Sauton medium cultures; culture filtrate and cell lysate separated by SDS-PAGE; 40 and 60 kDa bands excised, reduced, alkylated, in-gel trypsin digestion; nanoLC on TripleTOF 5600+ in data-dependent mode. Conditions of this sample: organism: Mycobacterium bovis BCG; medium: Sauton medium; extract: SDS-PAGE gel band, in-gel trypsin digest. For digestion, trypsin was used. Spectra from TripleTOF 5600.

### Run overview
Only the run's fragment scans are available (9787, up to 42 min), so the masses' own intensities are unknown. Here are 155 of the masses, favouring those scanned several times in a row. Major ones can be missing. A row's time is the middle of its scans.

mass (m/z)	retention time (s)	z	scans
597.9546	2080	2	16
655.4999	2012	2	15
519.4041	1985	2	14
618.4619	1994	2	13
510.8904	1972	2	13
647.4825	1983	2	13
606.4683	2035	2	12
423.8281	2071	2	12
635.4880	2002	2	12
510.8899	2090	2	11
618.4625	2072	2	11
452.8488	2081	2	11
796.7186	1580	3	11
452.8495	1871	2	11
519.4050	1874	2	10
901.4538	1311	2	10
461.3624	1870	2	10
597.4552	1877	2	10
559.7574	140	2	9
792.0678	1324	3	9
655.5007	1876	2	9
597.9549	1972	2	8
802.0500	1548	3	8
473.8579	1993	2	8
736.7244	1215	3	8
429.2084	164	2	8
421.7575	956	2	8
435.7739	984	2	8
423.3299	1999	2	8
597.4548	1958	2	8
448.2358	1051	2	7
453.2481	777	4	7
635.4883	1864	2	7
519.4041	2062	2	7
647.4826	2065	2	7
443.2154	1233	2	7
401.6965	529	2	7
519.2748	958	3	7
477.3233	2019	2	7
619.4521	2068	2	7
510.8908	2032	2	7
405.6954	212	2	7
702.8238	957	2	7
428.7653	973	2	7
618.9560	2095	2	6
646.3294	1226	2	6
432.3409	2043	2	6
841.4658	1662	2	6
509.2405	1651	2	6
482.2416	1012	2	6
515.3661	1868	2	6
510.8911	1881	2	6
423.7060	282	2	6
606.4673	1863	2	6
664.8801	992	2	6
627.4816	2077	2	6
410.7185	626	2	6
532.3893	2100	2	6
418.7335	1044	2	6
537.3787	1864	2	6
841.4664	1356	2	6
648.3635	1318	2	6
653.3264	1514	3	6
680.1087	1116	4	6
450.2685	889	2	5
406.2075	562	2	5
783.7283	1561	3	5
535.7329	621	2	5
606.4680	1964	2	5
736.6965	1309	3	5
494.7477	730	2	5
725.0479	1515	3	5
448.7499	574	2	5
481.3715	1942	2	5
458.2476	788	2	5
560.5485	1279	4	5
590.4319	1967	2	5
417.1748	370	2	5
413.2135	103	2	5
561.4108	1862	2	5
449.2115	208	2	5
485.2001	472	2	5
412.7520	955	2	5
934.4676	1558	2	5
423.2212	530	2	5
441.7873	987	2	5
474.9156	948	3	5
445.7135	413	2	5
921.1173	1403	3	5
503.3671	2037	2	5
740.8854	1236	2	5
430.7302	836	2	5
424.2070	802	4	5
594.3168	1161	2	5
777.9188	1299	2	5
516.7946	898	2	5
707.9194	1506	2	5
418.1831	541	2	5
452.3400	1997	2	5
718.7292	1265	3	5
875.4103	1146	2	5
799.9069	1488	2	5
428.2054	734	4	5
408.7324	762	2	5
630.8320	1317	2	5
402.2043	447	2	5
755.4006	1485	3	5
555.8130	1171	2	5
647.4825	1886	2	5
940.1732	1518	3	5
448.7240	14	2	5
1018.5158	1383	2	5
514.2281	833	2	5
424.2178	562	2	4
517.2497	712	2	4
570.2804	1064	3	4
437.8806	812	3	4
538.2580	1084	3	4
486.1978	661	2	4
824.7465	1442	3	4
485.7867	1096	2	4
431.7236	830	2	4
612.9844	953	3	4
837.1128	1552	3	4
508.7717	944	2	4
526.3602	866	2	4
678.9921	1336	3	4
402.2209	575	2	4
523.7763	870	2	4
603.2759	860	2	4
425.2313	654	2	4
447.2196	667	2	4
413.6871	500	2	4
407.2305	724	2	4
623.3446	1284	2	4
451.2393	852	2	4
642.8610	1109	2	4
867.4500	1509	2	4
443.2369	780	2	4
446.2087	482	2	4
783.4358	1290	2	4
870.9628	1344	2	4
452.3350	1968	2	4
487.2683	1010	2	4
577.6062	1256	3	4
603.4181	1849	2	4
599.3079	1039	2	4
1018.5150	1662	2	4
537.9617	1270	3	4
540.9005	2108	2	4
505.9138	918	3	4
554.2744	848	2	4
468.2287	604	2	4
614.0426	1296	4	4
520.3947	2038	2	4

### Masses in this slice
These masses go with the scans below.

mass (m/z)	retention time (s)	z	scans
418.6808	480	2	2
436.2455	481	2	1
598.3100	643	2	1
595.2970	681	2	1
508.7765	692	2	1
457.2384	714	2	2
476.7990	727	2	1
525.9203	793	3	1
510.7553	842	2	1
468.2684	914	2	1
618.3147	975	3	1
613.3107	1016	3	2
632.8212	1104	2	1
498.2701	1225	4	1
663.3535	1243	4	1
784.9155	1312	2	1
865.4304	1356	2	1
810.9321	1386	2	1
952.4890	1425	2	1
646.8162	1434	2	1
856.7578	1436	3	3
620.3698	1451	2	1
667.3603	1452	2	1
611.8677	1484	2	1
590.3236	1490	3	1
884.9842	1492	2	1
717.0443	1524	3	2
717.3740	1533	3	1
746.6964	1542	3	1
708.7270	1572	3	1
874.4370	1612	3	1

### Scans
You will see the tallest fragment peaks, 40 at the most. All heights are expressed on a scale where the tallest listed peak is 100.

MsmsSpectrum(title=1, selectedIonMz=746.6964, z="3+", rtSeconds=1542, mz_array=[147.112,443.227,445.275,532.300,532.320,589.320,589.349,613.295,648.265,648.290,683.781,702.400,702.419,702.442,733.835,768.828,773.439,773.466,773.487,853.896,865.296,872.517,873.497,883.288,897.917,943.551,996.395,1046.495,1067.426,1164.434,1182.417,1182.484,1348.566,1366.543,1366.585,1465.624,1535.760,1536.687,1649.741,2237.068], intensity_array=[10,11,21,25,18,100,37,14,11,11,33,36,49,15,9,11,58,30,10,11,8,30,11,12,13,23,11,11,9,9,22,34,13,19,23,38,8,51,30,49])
Putative peptide: SGETEDTM(+31.99)IADLAVAIGSGQIK
Match confidence: 80%
Marked peaks: 147.112 = y1 | 445.275 = y4 | 532.300 = y5 | 589.320 = y6 | 702.419 = y7 | 773.439 = y8 | 865.296 = b8-H2O | 872.517 = y9 | 883.288 = b8 | 943.551 = y10 | 996.395 = b9 | 1067.426 = b10 | 1164.434 = b11-H2O | 1182.417 = b11 | 1348.566 = b13-H2O | 1366.585 = b13 | 1465.624 = b14 | 1536.687 = b15 | 1649.741 = b16

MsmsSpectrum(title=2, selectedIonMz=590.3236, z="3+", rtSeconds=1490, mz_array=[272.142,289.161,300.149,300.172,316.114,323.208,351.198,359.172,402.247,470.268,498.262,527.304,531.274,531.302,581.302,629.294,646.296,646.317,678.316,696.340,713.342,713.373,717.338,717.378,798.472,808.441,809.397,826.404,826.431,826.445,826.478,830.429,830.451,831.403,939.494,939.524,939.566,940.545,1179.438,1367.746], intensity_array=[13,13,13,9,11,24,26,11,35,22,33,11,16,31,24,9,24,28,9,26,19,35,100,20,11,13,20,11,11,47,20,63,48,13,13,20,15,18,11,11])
Putative peptide: PGPVFTNLLLADEINR
Match confidence: 99%
Marked peaks: 272.142 = y2-NH3 | 289.161 = y2 | 300.149 = LAD internal | 316.114 = ADE internal | 323.208 = a4 | 351.198 = b4 | 359.172 = y6 2+ | 402.247 = y3 | 470.268 = a5 | 498.262 = b5 | 531.302 = y4 | 581.302 = b6-H2O | 629.294 = y5-NH3 | 646.317 = y5 | 696.340 = b7-NH3 | 713.373 = b7 | 717.338 = y6 | 808.441 = b8-H2O | 809.397 = b8-NH3 | 826.445 = b8 | 830.429 = y7 | 939.524 = b9 | 1367.746 = b13

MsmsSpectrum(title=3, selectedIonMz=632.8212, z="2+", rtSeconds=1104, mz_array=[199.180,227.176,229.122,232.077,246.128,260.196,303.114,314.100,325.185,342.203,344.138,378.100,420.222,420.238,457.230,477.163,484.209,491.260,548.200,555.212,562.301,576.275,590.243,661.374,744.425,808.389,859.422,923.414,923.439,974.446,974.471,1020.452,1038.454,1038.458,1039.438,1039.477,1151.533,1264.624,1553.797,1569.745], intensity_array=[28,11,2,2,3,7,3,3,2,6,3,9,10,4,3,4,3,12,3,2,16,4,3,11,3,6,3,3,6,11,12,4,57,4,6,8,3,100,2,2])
Putative peptide: LIDDM(+15.99)VAAC(+57.02)LK
Match confidence: 90%
Marked peaks: 199.180 = a2 | 227.176 = b2 | 260.196 = y2 | 303.114 = AAC(+57.02) internal | 342.203 = b3 | 378.100 = DDM(+15.99) internal | 420.222 = y3 | 457.230 = b4 | 477.163 = DDM(+15.99)V internal | 491.260 = y4 | 562.301 = y5 | 576.275 = y10 2+ | 661.374 = y6 | 859.422 = y8-CH4SO | 923.439 = y8 | 974.471 = y9-CH4SO | 1020.452 = y9-H2O | 1038.458 = y9 | 1151.533 = y10 | 1264.624 = prec

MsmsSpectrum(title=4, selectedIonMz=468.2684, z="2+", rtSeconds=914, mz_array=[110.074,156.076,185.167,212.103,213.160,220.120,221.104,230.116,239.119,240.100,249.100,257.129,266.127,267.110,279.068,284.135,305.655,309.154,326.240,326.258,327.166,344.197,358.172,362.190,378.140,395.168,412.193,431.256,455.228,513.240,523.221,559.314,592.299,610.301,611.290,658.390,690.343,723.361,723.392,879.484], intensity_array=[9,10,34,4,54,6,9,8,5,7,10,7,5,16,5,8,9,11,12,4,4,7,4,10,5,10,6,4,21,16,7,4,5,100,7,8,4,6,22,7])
Putative peptide: VLIPTQQH
Match confidence: 99%
Marked peaks: 110.074 = imm. H | 156.076 = y1 | 185.167 = a2 | 212.103 = TQ-H2O internal | 213.160 = b2 | 230.116 = TQ internal | 257.129 = y4 2+ | 266.127 = y2-H2O | 267.110 = y2-NH3 | 284.135 = y2 | 305.655 = y5 2+ | 309.154 = PTQ-H2O internal | 326.240 = b3 | 327.166 = PTQ internal | 358.172 = TQQ internal | 362.190 = y6 2+ | 395.168 = y3-NH3 | 412.193 = y3 | 455.228 = PTQQ internal | 513.240 = y4 | 592.299 = y5-H2O | 610.301 = y5 | 723.392 = y6

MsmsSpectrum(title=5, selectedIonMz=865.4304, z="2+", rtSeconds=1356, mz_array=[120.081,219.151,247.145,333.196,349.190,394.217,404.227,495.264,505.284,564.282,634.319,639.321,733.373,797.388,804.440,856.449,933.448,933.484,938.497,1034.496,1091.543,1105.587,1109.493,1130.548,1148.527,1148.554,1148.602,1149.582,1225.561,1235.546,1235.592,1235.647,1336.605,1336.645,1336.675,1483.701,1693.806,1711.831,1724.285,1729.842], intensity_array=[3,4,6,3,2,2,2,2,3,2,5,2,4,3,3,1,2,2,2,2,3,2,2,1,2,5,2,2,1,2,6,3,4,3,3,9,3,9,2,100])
Putative peptide: VFFTSGGTEAVETAWK
Match confidence: 90%
Marked peaks: 120.081 = imm. F | 219.151 = a2 | 247.145 = b2 | 333.196 = y2 | 394.217 = b3 | 404.227 = y3 | 495.264 = b4 | 505.284 = y4 | 564.282 = b5-H2O | 634.319 = y5 | 639.321 = b6 | 733.373 = y6 | 797.388 = b8 | 804.440 = y7 | 856.449 = prec-H2O 2+ | 933.484 = y8 | 1034.496 = y9 | 1091.543 = y10 | 1130.548 = y11-H2O | 1148.554 = y11 | 1225.561 = b12 | 1235.592 = y12 | 1336.645 = y13 | 1483.701 = y14 | 1729.842 = prec

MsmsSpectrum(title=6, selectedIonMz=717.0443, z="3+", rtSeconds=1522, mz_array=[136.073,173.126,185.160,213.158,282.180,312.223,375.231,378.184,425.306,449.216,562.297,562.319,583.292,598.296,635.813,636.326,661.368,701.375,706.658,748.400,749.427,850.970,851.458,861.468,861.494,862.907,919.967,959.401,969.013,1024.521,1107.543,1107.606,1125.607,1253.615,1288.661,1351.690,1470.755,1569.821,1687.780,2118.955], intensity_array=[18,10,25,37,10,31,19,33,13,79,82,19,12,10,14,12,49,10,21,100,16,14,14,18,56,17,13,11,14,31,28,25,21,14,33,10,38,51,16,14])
Putative peptide: VLVISDNGPETYLSVLAC(+57.02)AK
Match confidence: 99%
Marked peaks: 136.073 = imm. Y | 185.160 = a2 | 213.158 = b2 | 312.223 = b3 | 378.184 = y3 | 425.306 = b4 | 449.216 = y4 | 562.297 = y5 | 661.368 = y6 | 748.400 = y7 | 861.494 = y8 | 862.907 = y16 2+ | 969.013 = y18 2+ | 1024.521 = b10 | 1107.543 = b11-H2O | 1107.606 = y10-H2O | 1125.607 = b11 | 1288.661 = b12 | 1351.690 = y12 | 1470.755 = b14-H2O | 1569.821 = b15-H2O

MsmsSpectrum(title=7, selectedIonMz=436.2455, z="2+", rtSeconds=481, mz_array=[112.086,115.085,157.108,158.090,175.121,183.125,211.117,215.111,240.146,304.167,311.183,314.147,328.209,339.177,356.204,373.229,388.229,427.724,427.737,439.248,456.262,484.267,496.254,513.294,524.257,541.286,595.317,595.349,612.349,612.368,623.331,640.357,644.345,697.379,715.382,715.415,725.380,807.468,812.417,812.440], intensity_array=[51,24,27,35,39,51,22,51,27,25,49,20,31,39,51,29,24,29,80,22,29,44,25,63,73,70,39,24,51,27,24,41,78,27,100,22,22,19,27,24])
Putative peptide: RAGAQGVGR
Match confidence: 99%
Marked peaks: 112.086 = imm. R-NH3 | 157.108 = y1-H2O | 158.090 = y1-NH3 | 175.121 = y1 | 211.117 = b2-NH3 | 215.111 = y2-NH3 | 314.147 = GAQG internal | 328.209 = a4 | 339.177 = b4-NH3 | 356.204 = b4 | 388.229 = y4 | 427.737 = prec-NH3 2+ | 456.262 = a5 | 484.267 = b5 | 513.294 = a6 | 524.257 = b6-NH3 | 541.286 = b6 | 612.368 = a7 | 623.331 = b7-NH3 | 640.357 = b7 | 644.345 = y7 | 697.379 = b8 | 715.382 = y8

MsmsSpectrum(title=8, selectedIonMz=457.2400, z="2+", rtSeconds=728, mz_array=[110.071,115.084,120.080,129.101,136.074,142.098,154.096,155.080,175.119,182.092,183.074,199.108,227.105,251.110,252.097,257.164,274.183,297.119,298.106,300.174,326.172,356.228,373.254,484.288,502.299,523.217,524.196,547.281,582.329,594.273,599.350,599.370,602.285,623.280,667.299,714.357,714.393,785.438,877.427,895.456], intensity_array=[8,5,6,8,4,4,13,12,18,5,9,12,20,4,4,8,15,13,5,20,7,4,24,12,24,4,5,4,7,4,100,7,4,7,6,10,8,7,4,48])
Putative peptide: QADPEVVR
Match confidence: 99%
Marked peaks: 175.119 = y1 | 182.092 = b2-H2O | 183.074 = b2-NH3 | 199.108 = PE-CO internal | 227.105 = PE internal | 257.164 = y2-NH3 | 274.183 = y2 | 297.119 = b3-H2O | 298.106 = b3-NH3 | 300.174 = y5 2+ | 326.172 = PEV internal | 356.228 = y3-NH3 | 373.254 = y3 | 484.288 = y4-H2O | 502.299 = y4 | 523.217 = b5-H2O | 524.196 = b5-NH3 | 582.329 = y5-NH3 | 599.350 = y5 | 623.280 = b6-NH3 | 714.393 = y6 | 785.438 = y7

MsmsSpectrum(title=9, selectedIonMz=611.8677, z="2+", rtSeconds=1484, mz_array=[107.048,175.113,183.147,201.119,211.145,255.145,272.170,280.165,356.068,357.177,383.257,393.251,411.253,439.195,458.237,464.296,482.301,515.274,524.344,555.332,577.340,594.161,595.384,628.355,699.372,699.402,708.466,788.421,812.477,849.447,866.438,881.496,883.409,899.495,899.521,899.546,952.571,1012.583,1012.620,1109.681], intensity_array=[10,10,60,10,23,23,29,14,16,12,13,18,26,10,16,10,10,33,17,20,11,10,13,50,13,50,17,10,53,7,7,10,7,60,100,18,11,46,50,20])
Putative peptide: LPISLALGWPR
Match confidence: 99%
Marked peaks: 175.113 = y1 | 183.147 = a2 | 201.119 = IS internal | 211.145 = b2 | 255.145 = y2-NH3 | 272.170 = y2 | 393.251 = b4-H2O | 411.253 = b4 | 458.237 = y3 | 482.301 = PISLA internal | 515.274 = y4 | 524.344 = b5 | 555.332 = y10 2+ | 595.384 = b6 | 628.355 = y5 | 699.402 = y6 | 708.466 = b7 | 812.477 = y7 | 881.496 = y8-H2O | 899.521 = y8 | 1012.583 = y9 | 1109.681 = y10

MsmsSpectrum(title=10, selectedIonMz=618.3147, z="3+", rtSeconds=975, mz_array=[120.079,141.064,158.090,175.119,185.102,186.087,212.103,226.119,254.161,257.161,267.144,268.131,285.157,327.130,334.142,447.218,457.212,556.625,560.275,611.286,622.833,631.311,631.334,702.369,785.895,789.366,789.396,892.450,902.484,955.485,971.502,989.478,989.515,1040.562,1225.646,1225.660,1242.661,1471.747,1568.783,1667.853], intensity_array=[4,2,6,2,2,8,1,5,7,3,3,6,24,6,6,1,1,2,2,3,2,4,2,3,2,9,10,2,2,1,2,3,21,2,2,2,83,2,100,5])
Putative peptide: NAVPNDPRPPM(+31.99)VTSGLR
Match confidence: 25%
Marked peaks: 158.090 = a2 | 175.119 = y1 | 186.087 = b2 | 212.103 = PN internal | 254.161 = PR internal | 257.161 = a3 | 267.144 = b3-H2O | 268.131 = b3-NH3 | 285.157 = b3 | 327.130 = PND internal | 457.212 = PPM(+31.99)V internal | 556.625 = y15 3+ | 611.286 = b6 | 892.450 = y8 | 971.502 = y9-H2O | 989.515 = y9 | 1225.646 = y11-NH3 | 1242.661 = y11 | 1471.747 = y13 | 1568.783 = y14 | 1667.853 = y15

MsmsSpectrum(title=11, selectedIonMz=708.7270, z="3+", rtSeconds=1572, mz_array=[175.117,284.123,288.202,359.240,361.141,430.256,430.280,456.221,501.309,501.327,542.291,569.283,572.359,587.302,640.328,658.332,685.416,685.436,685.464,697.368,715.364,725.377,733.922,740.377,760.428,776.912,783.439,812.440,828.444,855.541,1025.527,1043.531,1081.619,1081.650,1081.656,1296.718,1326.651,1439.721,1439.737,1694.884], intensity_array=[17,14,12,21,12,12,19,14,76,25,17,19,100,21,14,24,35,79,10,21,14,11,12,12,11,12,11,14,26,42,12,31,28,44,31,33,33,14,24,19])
Putative peptide: SGTDLLAGIGGTPEGIIAAAAIR
Match confidence: 99%
Marked peaks: 175.117 = y1 | 284.123 = PEG internal | 288.202 = y2 | 359.240 = y3 | 361.141 = b4 | 430.280 = y4 | 456.221 = b5-H2O | 501.309 = y5 | 569.283 = b6-H2O | 572.359 = y6 | 587.302 = b6 | 640.328 = b7-H2O | 658.332 = b7 | 685.436 = y7 | 697.368 = b8-H2O | 715.364 = b8 | 733.922 = y16 2+ | 760.428 = y17-H2O 2+ | 828.444 = b9 | 855.541 = y9 | 1025.527 = b12-H2O | 1043.531 = b12 | 1081.650 = y11 | 1296.718 = y14 | 1326.651 = b15 | 1439.737 = b16 | 1694.884 = b19

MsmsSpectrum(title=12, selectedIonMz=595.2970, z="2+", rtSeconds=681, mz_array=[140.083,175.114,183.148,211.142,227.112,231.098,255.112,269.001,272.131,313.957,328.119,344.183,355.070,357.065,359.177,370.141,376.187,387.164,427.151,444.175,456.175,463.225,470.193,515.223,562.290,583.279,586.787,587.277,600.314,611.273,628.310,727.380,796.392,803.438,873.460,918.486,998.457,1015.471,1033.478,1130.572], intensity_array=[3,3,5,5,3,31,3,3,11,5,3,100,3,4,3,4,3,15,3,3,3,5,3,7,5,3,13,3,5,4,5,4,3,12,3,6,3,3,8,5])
Putative peptide: RDDGAIVSSGGR
Match confidence: 99%
Marked peaks: 175.114 = y1 | 255.112 = b2-NH3 | 272.131 = b2 | 359.177 = a3 | 370.141 = b3-NH3 | 376.187 = y4 | 387.164 = b3 | 427.151 = b4-NH3 | 444.175 = b4 | 463.225 = y5 | 515.223 = b5 | 562.290 = y6 | 586.787 = prec-NH3 2+ | 600.314 = a6 | 611.273 = b6-NH3 | 628.310 = b6 | 727.380 = b7 | 796.392 = b8-H2O | 803.438 = y9 | 918.486 = y10 | 998.457 = b11-NH3 | 1015.471 = b11 | 1033.478 = y11

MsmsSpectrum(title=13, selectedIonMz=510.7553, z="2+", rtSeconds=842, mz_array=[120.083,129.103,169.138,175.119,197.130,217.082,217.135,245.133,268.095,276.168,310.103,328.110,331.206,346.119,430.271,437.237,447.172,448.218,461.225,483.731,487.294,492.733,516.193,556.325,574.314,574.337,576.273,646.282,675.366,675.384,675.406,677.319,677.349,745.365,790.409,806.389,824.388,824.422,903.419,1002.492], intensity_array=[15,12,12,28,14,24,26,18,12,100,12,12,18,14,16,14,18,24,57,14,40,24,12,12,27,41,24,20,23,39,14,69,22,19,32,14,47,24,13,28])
Putative peptide: VPFTQGDTR
Match confidence: 90%
Marked peaks: 120.083 = imm. F | 169.138 = a2 | 175.119 = y1 | 197.130 = b2 | 217.082 = DT internal | 217.135 = PF-CO internal | 245.133 = PF internal | 276.168 = y2 | 448.218 = y4 | 461.225 = y8 2+ | 576.273 = y5 | 646.282 = PFTQGD internal | 677.319 = y6 | 745.365 = b7 | 806.389 = y7-H2O | 824.388 = y7 | 903.419 = y8-H2O

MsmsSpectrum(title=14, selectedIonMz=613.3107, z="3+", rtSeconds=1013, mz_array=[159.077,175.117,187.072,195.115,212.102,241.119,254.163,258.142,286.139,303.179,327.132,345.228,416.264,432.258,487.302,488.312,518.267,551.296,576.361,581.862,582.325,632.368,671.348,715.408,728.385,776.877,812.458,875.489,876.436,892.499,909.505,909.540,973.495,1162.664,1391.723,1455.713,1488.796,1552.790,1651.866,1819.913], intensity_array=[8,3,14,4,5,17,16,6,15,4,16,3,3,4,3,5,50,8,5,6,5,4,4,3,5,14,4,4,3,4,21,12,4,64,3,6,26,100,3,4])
Putative peptide: N(+0.98)AVPNDPRPPM(+15.99)VTSGLR
Match confidence: 95%
Marked peaks: 159.077 = a2 | 175.117 = y1 | 187.072 = b2 | 195.115 = PP internal | 212.102 = PN internal | 254.163 = PR internal | 258.142 = a3 | 286.139 = b3 | 327.132 = PND internal | 345.228 = y3 | 432.258 = y4 | 518.267 = y14 3+ | 551.296 = y15 3+ | 632.368 = y6 | 671.348 = y12 2+ | 715.408 = y7-CH4SO | 728.385 = y13 2+ | 776.877 = y14 2+ | 812.458 = y8-CH4SO | 876.436 = y8 | 909.505 = y9-CH4SO | 973.495 = y9 | 1162.664 = y11-CH4SO | 1391.723 = y13-CH4SO | 1455.713 = y13 | 1488.796 = y14-CH4SO | 1552.790 = y14 | 1651.866 = y15

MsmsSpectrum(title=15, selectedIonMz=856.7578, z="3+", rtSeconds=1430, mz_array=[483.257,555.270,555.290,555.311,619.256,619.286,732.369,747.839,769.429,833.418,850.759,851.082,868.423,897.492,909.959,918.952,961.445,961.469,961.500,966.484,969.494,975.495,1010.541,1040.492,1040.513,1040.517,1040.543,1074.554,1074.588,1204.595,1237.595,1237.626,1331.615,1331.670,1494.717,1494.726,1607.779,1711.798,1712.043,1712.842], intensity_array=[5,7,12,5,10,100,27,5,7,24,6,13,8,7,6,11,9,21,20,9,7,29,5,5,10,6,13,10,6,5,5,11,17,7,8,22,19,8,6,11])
Putative peptide: AGRPTPEM(+15.99)LAYQYLQTLPEM(+15.99)AR
Match confidence: 90%
Marked peaks: 483.257 = b5 | 555.290 = y5-CH4SO | 619.286 = y5 | 732.369 = y6 | 747.839 = b13 2+ | 769.429 = y7-CH4SO | 833.418 = y7 | 850.759 = prec-H2O 3+ | 851.082 = prec-NH3 3+ | 868.423 = b15 2+ | 909.959 = b16-H2O 2+ | 918.952 = b16 2+ | 961.469 = y8 | 966.484 = b17-H2O 2+ | 969.494 = b9 | 975.495 = b17 2+ | 1040.517 = b10 | 1074.554 = y9 | 1237.626 = y10 | 1331.615 = b12 | 1494.717 = b13 | 1607.779 = b14 | 1712.842 = y14

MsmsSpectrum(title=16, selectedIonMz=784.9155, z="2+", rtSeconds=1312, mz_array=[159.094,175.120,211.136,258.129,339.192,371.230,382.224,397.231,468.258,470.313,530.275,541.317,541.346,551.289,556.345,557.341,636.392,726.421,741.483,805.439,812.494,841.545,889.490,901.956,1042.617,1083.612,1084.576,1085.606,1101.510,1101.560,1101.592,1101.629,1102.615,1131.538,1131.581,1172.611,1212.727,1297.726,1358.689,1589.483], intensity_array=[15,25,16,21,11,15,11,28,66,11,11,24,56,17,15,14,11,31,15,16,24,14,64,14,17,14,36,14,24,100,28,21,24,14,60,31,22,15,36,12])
Putative peptide: PLWAPDYPVGAQVR
Match confidence: 90%
Marked peaks: 159.094 = imm. W | 175.120 = y1 | 211.136 = b2 | 258.129 = WA internal | 397.231 = b3 | 468.258 = b4 | 551.289 = y10 2+ | 726.421 = y7 | 889.490 = y8 | 1084.576 = y10-NH3 | 1101.560 = y10 | 1172.611 = y11 | 1358.689 = y12

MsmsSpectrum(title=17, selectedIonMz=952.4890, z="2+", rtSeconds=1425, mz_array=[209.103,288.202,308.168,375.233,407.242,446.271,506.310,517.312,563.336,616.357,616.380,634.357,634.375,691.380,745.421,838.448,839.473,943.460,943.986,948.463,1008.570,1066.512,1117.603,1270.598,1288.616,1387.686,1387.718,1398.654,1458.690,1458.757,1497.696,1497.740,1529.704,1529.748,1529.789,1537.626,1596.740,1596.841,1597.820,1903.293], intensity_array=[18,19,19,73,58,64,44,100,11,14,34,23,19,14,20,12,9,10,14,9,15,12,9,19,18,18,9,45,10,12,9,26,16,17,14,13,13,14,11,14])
Putative peptide: HAVVVGAGFIGC(+47.98)EVAASLR
Match confidence: 90%
Marked peaks: 209.103 = b2 | 288.202 = y2 | 308.168 = b3 | 375.233 = y3 | 407.242 = b4 | 446.271 = y4 | 506.310 = b5 | 517.312 = y5 | 563.336 = b6 | 616.357 = b7-H2O | 616.380 = y6 | 634.375 = b7 | 691.380 = b8 | 745.421 = y7 | 838.448 = b9 | 943.460 = prec-H2O 2+ | 943.986 = prec-NH3 2+ | 1008.570 = b11 | 1066.512 = y10 | 1270.598 = y12 | 1288.616 = b13 | 1387.686 = b14 | 1398.654 = y14 | 1458.690 = b15 | 1497.740 = y15 | 1529.748 = b16 | 1596.841 = y16 | 1597.820 = y16 isotope

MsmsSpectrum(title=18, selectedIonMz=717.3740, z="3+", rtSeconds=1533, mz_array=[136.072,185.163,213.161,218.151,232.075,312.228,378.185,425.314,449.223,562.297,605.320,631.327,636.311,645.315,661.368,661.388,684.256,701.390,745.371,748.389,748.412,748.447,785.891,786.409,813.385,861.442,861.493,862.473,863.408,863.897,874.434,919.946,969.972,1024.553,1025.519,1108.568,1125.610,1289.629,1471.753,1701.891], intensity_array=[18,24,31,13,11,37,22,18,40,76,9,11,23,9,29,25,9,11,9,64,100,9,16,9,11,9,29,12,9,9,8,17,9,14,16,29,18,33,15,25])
Relative to scan 6, this peptide measures about 0.99 Da heavier. Recurring here: scan 6's b3, b4, y3, y4, y5, y6, y7 and y8. Shifted by that mass, divided by the ion's charge: scan 6's b10 to 1025.519, b12 to 1289.629, y16 2+ to 863.408.
Putative peptide: VLVISDN(+0.98)GPETYLSVLAC(+57.02)AK
Match confidence: 90%
Marked peaks: 185.163 = a2 | 213.161 = b2 | 218.151 = y2 | 232.075 = AC(+57.02) internal | 312.228 = b3 | 378.185 = y3 | 425.314 = b4 | 449.223 = y4 | 562.297 = y5 | 661.368 = y6 | 748.412 = y7 | 861.493 = y8 | 863.408 = y16 2+ | 863.897 = y16 2+ isotope | 919.946 = y17 2+ | 1024.553 = y9 | 1025.519 = b10 | 1108.568 = b11-H2O | 1125.610 = y10 | 1289.629 = b12 | 1471.753 = b14-H2O | 1701.891 = b16

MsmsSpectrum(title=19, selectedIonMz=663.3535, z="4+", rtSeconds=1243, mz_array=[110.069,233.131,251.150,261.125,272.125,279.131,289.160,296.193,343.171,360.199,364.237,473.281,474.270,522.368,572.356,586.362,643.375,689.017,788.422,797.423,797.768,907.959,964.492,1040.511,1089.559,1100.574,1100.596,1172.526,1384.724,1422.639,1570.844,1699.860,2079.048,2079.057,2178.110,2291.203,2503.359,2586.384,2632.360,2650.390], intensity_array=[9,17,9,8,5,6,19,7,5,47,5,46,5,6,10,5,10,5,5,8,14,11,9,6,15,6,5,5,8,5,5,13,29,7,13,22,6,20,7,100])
Putative peptide: M(+15.99)LVLLHLDESVQRPSTGDAVLAGGR
Match confidence: 99%
Marked peaks: 110.069 = imm. H | 233.131 = a2 | 251.150 = LH internal | 261.125 = b2 | 289.160 = y3 | 296.193 = b3-CH4SO | 343.171 = y4-NH3 | 360.199 = b3 | 364.237 = LLH internal | 473.281 = b4 | 522.368 = b5-CH4SO | 572.356 = y6 | 586.362 = b5 | 643.375 = y7 | 689.017 = y20 3+ | 797.423 = y23 3+ | 797.768 = y23 3+ isotope | 907.959 = y18 2+ | 964.492 = y19 2+ | 1089.559 = b20 2+ | 1100.574 = y12 | 1384.724 = y14 | 1570.844 = y16 | 1699.860 = y17 | 2079.057 = b19 | 2178.110 = b20 | 2291.203 = b21 | 2503.359 = y24 | 2650.390 = prec

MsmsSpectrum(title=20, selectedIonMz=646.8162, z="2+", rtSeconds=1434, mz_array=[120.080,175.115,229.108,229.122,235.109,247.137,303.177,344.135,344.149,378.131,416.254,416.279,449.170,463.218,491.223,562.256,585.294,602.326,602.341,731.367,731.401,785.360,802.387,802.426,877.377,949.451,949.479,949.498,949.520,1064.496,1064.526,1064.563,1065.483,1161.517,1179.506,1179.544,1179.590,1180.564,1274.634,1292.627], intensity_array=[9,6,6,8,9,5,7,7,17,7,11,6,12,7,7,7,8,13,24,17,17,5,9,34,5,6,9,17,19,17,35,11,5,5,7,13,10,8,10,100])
Putative peptide: IDDFAEWLQR
Match confidence: 99%
Marked peaks: 120.080 = imm. F | 175.115 = y1 | 229.122 = b2 | 303.177 = y2 | 344.149 = b3 | 378.131 = DDF internal | 416.254 = y3 | 449.170 = DDFA internal | 463.218 = a4 | 491.223 = b4 | 562.256 = b5 | 602.341 = y4 | 731.367 = y5 | 802.426 = y6 | 877.377 = b7 | 949.498 = y7 | 1064.526 = y8 | 1161.517 = y9-H2O | 1179.544 = y9 | 1180.564 = y9 isotope | 1292.627 = prec

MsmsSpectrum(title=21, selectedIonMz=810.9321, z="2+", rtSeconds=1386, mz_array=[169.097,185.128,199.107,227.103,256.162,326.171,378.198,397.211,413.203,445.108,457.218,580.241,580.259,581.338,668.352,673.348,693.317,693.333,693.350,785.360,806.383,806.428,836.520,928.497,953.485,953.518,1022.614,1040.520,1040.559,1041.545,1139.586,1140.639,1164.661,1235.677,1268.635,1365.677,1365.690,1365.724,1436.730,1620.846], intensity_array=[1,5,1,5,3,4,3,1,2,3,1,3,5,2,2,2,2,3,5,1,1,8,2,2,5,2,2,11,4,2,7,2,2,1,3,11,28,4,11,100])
Putative peptide: LAAPEVSFILSDSGSK
Match confidence: 90%
Marked peaks: 185.128 = b2 | 256.162 = b3 | 326.171 = PEV internal | 378.198 = y4 | 397.211 = APEV internal | 413.203 = PEVS internal | 580.259 = y6 | 581.338 = b6 | 668.352 = b7 | 673.348 = PEVSFI internal | 693.350 = y7 | 806.428 = y8 | 928.497 = b9 | 953.485 = y9 | 1040.520 = y10 | 1139.586 = y11 | 1268.635 = y12 | 1365.690 = y13 | 1436.730 = y14 | 1620.846 = prec

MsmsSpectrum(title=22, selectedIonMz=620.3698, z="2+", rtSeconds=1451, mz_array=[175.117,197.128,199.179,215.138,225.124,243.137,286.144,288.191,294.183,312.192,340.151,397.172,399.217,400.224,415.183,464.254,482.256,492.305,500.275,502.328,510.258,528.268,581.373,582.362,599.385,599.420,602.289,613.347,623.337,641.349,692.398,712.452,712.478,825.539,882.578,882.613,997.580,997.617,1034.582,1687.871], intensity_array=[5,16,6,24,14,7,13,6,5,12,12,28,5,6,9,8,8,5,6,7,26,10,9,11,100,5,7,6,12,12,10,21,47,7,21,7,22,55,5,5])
Putative peptide: EIDGLLPTLIR
Match confidence: 99%
Marked peaks: 175.117 = y1 | 215.138 = a2 | 225.124 = b2-H2O | 243.137 = b2 | 286.144 = IDG internal | 294.183 = LPT-H2O internal | 312.192 = LPT internal | 340.151 = b3-H2O | 397.172 = b4-H2O | 415.183 = b4 | 500.275 = a5 | 502.328 = y4 | 510.258 = b5-H2O | 528.268 = b5 | 581.373 = y5-H2O | 582.362 = y5-NH3 | 599.385 = y5 | 623.337 = b6-H2O | 641.349 = b6 | 712.478 = y6 | 825.539 = y7 | 882.578 = y8 | 997.617 = y9

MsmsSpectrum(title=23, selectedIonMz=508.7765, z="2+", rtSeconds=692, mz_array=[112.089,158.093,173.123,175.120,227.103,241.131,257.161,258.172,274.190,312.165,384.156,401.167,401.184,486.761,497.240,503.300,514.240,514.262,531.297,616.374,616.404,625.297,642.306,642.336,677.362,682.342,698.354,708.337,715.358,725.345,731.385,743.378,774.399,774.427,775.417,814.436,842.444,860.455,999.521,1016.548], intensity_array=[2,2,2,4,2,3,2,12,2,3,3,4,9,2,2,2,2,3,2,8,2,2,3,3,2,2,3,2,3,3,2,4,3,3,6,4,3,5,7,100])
Putative peptide: REDLQTVR
Match confidence: 99%
Marked peaks: 112.089 = imm. R-NH3 | 158.093 = y1-NH3 | 175.120 = y1 | 257.161 = y2-NH3 | 274.190 = y2 | 384.156 = b3-NH3 | 401.184 = b3 | 497.240 = b4-NH3 | 503.300 = y4 | 514.262 = b4 | 616.374 = y5 | 625.297 = b5-NH3 | 642.336 = b5 | 725.345 = b6-H2O | 743.378 = b6 | 842.444 = b7 | 860.455 = y7 | 1016.548 = prec

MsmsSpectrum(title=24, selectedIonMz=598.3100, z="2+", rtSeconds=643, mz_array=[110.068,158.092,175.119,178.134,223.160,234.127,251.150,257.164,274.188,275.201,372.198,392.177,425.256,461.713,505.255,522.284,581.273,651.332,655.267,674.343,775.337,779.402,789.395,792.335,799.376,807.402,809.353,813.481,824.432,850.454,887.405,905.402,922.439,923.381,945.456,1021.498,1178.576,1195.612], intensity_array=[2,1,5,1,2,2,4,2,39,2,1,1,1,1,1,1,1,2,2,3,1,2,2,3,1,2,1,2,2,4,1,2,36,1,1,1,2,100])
Putative peptide: LHRDEGVDVR
Match confidence: 99%
Marked peaks: 158.092 = y1-NH3 | 175.119 = y1 | 223.160 = a2 | 251.150 = b2 | 257.164 = y2-NH3 | 274.188 = y2 | 372.198 = y3-NH3 | 461.713 = b8 2+ | 505.255 = b4-NH3 | 522.284 = b4 | 651.332 = b5 | 674.343 = y6 | 789.395 = y7 | 807.402 = b7 | 905.402 = b8-NH3 | 922.439 = b8 | 945.456 = y8 | 1021.498 = b9 | 1195.612 = prec

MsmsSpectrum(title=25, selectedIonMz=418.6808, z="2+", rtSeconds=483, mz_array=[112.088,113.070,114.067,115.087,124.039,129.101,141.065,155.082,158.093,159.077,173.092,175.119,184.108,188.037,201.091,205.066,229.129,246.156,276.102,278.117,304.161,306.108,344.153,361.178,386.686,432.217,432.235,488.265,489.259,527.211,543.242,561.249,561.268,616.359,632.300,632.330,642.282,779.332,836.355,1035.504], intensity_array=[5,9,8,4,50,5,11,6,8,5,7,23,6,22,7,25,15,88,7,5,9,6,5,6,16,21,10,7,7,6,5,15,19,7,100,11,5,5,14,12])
Putative peptide: GM(+15.99)AEADAR
Match confidence: 99%
Marked peaks: 112.088 = imm. R-NH3 | 141.065 = b2-CH4SO | 158.093 = y1-NH3 | 173.092 = AE-CO internal | 175.119 = y1 | 201.091 = AE internal | 205.066 = b2 | 229.129 = y2-NH3 | 246.156 = y2 | 276.102 = b3 | 344.153 = y3-NH3 | 361.178 = y3 | 386.686 = prec-CH4SO 2+ | 432.217 = y4 | 527.211 = b6-CH4SO | 543.242 = y5-H2O | 561.268 = y5 | 632.300 = y6 | 779.332 = y7 | 836.355 = prec

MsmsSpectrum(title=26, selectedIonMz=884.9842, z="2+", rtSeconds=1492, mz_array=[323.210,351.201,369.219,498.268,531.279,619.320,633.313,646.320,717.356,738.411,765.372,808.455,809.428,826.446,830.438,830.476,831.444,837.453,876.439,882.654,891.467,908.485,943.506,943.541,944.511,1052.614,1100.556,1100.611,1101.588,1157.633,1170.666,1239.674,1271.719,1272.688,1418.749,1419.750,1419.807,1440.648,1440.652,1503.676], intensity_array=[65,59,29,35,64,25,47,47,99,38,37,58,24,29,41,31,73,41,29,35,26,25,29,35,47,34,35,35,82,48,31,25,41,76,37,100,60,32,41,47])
The same neutral mass as scan 2, at another charge and at about the same time. Recurring here: scan 2's b4, b5, b8, y5 and y7.
Putative peptide: PGPVFTNLLLADEINR
Match confidence: 99%
Marked peaks: 323.210 = a4 | 351.201 = b4 | 498.268 = b5 | 531.279 = y4 | 646.320 = y5 | 717.356 = y6 | 808.455 = b8-H2O | 809.428 = b8-NH3 | 826.446 = b8 | 830.438 = y7 | 876.439 = prec-NH3 2+ | 943.506 = y8 | 1052.614 = b10 | 1170.666 = y10 | 1271.719 = y11 | 1418.749 = y12

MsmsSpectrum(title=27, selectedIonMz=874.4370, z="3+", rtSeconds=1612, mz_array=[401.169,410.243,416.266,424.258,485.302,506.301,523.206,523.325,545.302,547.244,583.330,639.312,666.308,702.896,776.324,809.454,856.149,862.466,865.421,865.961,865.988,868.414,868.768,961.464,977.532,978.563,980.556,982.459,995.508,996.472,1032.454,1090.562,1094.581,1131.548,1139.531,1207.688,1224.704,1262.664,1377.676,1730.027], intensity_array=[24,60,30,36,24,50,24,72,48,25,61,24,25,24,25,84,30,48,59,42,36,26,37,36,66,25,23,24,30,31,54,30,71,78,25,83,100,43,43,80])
Putative peptide: TEYEVGNPAAVLDGDLDGFLEAGIR
Match confidence: 90%
Marked peaks: 401.169 = LDGD internal | 416.266 = y4 | 523.206 = b4 | 545.302 = y5 | 776.324 = b7-NH3 | 862.466 = y8 | 868.414 = prec-H2O 3+ | 868.768 = prec-NH3 3+ | 961.464 = b9 | 977.532 = y9 | 1032.454 = b10 | 1090.562 = y10 | 1131.548 = b11 | 1262.664 = y12 | 1377.676 = y13

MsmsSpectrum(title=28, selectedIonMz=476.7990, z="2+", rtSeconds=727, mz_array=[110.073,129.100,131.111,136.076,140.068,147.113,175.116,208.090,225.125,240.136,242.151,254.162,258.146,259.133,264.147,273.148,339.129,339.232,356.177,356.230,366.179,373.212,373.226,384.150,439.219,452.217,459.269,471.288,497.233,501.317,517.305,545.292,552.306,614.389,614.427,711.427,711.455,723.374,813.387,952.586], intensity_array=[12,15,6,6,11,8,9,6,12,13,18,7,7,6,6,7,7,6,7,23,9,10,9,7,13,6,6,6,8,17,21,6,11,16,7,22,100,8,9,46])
Putative peptide: LQPLKPTR
Match confidence: 99%
Marked peaks: 175.116 = y1 | 225.125 = b2-NH3 | 242.151 = b2 | 258.146 = y2-H2O | 259.133 = y2-NH3 | 339.232 = b6 2+ | 356.230 = y6 2+ | 373.226 = y3 | 501.317 = y4 | 614.389 = y5 | 711.455 = y6 | 952.586 = prec

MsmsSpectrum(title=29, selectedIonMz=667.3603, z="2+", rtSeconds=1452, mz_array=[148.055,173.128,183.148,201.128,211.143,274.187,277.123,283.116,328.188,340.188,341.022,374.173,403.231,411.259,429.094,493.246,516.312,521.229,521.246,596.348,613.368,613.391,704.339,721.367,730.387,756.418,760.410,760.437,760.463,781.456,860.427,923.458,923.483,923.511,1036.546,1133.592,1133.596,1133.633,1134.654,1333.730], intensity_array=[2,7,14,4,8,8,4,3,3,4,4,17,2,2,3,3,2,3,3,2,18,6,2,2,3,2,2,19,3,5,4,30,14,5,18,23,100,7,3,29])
Putative peptide: SLPIM(+31.99)FPIEVR
Match confidence: 90%
Marked peaks: 173.128 = a2 | 183.148 = LP-CO internal | 201.128 = b2 | 211.143 = LP internal | 274.187 = y2 | 277.123 = IM(+31.99) internal | 340.188 = PIE internal | 374.173 = PIM(+31.99) internal | 403.231 = y3 | 411.259 = b4 | 516.312 = y4 | 521.246 = PIM(+31.99)F internal | 596.348 = y5-NH3 | 613.368 = y5 | 721.367 = b6 | 760.437 = y6 | 923.458 = y7 | 1036.546 = y8 | 1133.596 = y9 | 1333.730 = prec

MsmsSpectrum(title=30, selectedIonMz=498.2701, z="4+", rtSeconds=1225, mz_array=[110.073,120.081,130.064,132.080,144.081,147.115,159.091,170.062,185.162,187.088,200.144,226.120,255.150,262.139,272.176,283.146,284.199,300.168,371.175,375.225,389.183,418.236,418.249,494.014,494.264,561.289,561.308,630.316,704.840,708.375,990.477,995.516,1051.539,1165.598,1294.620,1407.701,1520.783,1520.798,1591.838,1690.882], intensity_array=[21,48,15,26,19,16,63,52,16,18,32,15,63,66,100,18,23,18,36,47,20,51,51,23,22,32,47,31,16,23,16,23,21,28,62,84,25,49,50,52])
Putative peptide: WLVAILENHQRPDGSVR
Match confidence: 99%
Marked peaks: 110.073 = imm. H | 159.091 = imm. W | 272.176 = a2 | 284.199 = LVA internal | 300.168 = b2 | 389.183 = y10 3+ | 418.236 = y4 | 494.014 = prec-NH3 4+ | 494.264 = prec-NH3 4+ isotope | 630.316 = y6 | 995.516 = prec 2+ | 1051.539 = y9 | 1165.598 = y10 | 1294.620 = y11 | 1407.701 = y12 | 1520.798 = y13 | 1591.838 = y14 | 1690.882 = y15

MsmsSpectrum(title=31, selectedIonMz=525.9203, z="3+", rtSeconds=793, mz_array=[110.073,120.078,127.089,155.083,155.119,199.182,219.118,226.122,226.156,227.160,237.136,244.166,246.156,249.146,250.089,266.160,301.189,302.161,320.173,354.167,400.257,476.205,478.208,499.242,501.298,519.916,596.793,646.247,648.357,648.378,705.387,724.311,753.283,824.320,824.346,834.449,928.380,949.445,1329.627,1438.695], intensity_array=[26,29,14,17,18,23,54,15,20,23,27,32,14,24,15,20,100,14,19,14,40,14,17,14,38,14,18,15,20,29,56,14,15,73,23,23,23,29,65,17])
Putative peptide: M(+15.99)VHKDDEGFTVGPK
Match confidence: 99%
Marked peaks: 110.073 = imm. H | 120.078 = imm. F | 127.089 = GP-CO internal | 155.083 = GP internal | 219.118 = a2 | 226.156 = y2-H2O | 237.136 = VH internal | 244.166 = y2 | 266.160 = HK internal | 301.189 = y3 | 320.173 = b3-CH4SO | 400.257 = y4 | 501.298 = y5 | 519.916 = prec-H2O 3+ | 596.793 = y11 2+ | 648.378 = y6 | 705.387 = y7 | 724.311 = b6-H2O | 834.449 = y8 | 928.380 = b8 | 949.445 = y9 | 1329.627 = y12

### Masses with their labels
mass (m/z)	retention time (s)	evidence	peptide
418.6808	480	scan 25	GM(+15.99)AEADAR
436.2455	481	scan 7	RAGAQGVGR
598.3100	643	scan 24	LHRDEGVDVR
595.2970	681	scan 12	RDDGAIVSSGGR
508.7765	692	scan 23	REDLQTVR
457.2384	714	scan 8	QADPEVVR
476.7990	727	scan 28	LQPLKPTR
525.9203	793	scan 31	M(+15.99)VHKDDEGFTVGPK
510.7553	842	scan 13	VPFTQGDTR
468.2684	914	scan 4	VLIPTQQH
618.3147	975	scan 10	NAVPNDPRPPM(+31.99)VTSGLR (only a guess)
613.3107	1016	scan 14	N(+0.98)AVPNDPRPPM(+15.99)VTSGLR
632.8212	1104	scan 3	LIDDM(+15.99)VAAC(+57.02)LK
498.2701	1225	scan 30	WLVAILENHQRPDGSVR
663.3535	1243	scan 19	M(+15.99)LVLLHLDESVQRPSTGDAVLAGGR
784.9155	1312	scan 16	PLWAPDYPVGAQVR
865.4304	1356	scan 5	VFFTSGGTEAVETAWK
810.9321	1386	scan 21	LAAPEVSFILSDSGSK
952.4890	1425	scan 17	HAVVVGAGFIGC(+47.98)EVAASLR
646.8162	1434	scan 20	IDDFAEWLQR
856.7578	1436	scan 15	AGRPTPEM(+15.99)LAYQYLQTLPEM(+15.99)AR
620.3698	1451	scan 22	EIDGLLPTLIR
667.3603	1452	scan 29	SLPIM(+31.99)FPIEVR
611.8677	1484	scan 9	LPISLALGWPR
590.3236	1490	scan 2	PGPVFTNLLLADEINR
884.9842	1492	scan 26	PGPVFTNLLLADEINR
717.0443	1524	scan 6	VLVISDNGPETYLSVLAC(+57.02)AK
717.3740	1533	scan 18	VLVISDN(+0.98)GPETYLSVLAC(+57.02)AK
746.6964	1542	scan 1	SGETEDTM(+31.99)IADLAVAIGSGQIK (uncertain)
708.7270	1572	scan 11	SGTDLLAGIGGTPEGIIAAAAIR
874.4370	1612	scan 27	TEYEVGNPAAVLDGDLDGFLEAGIR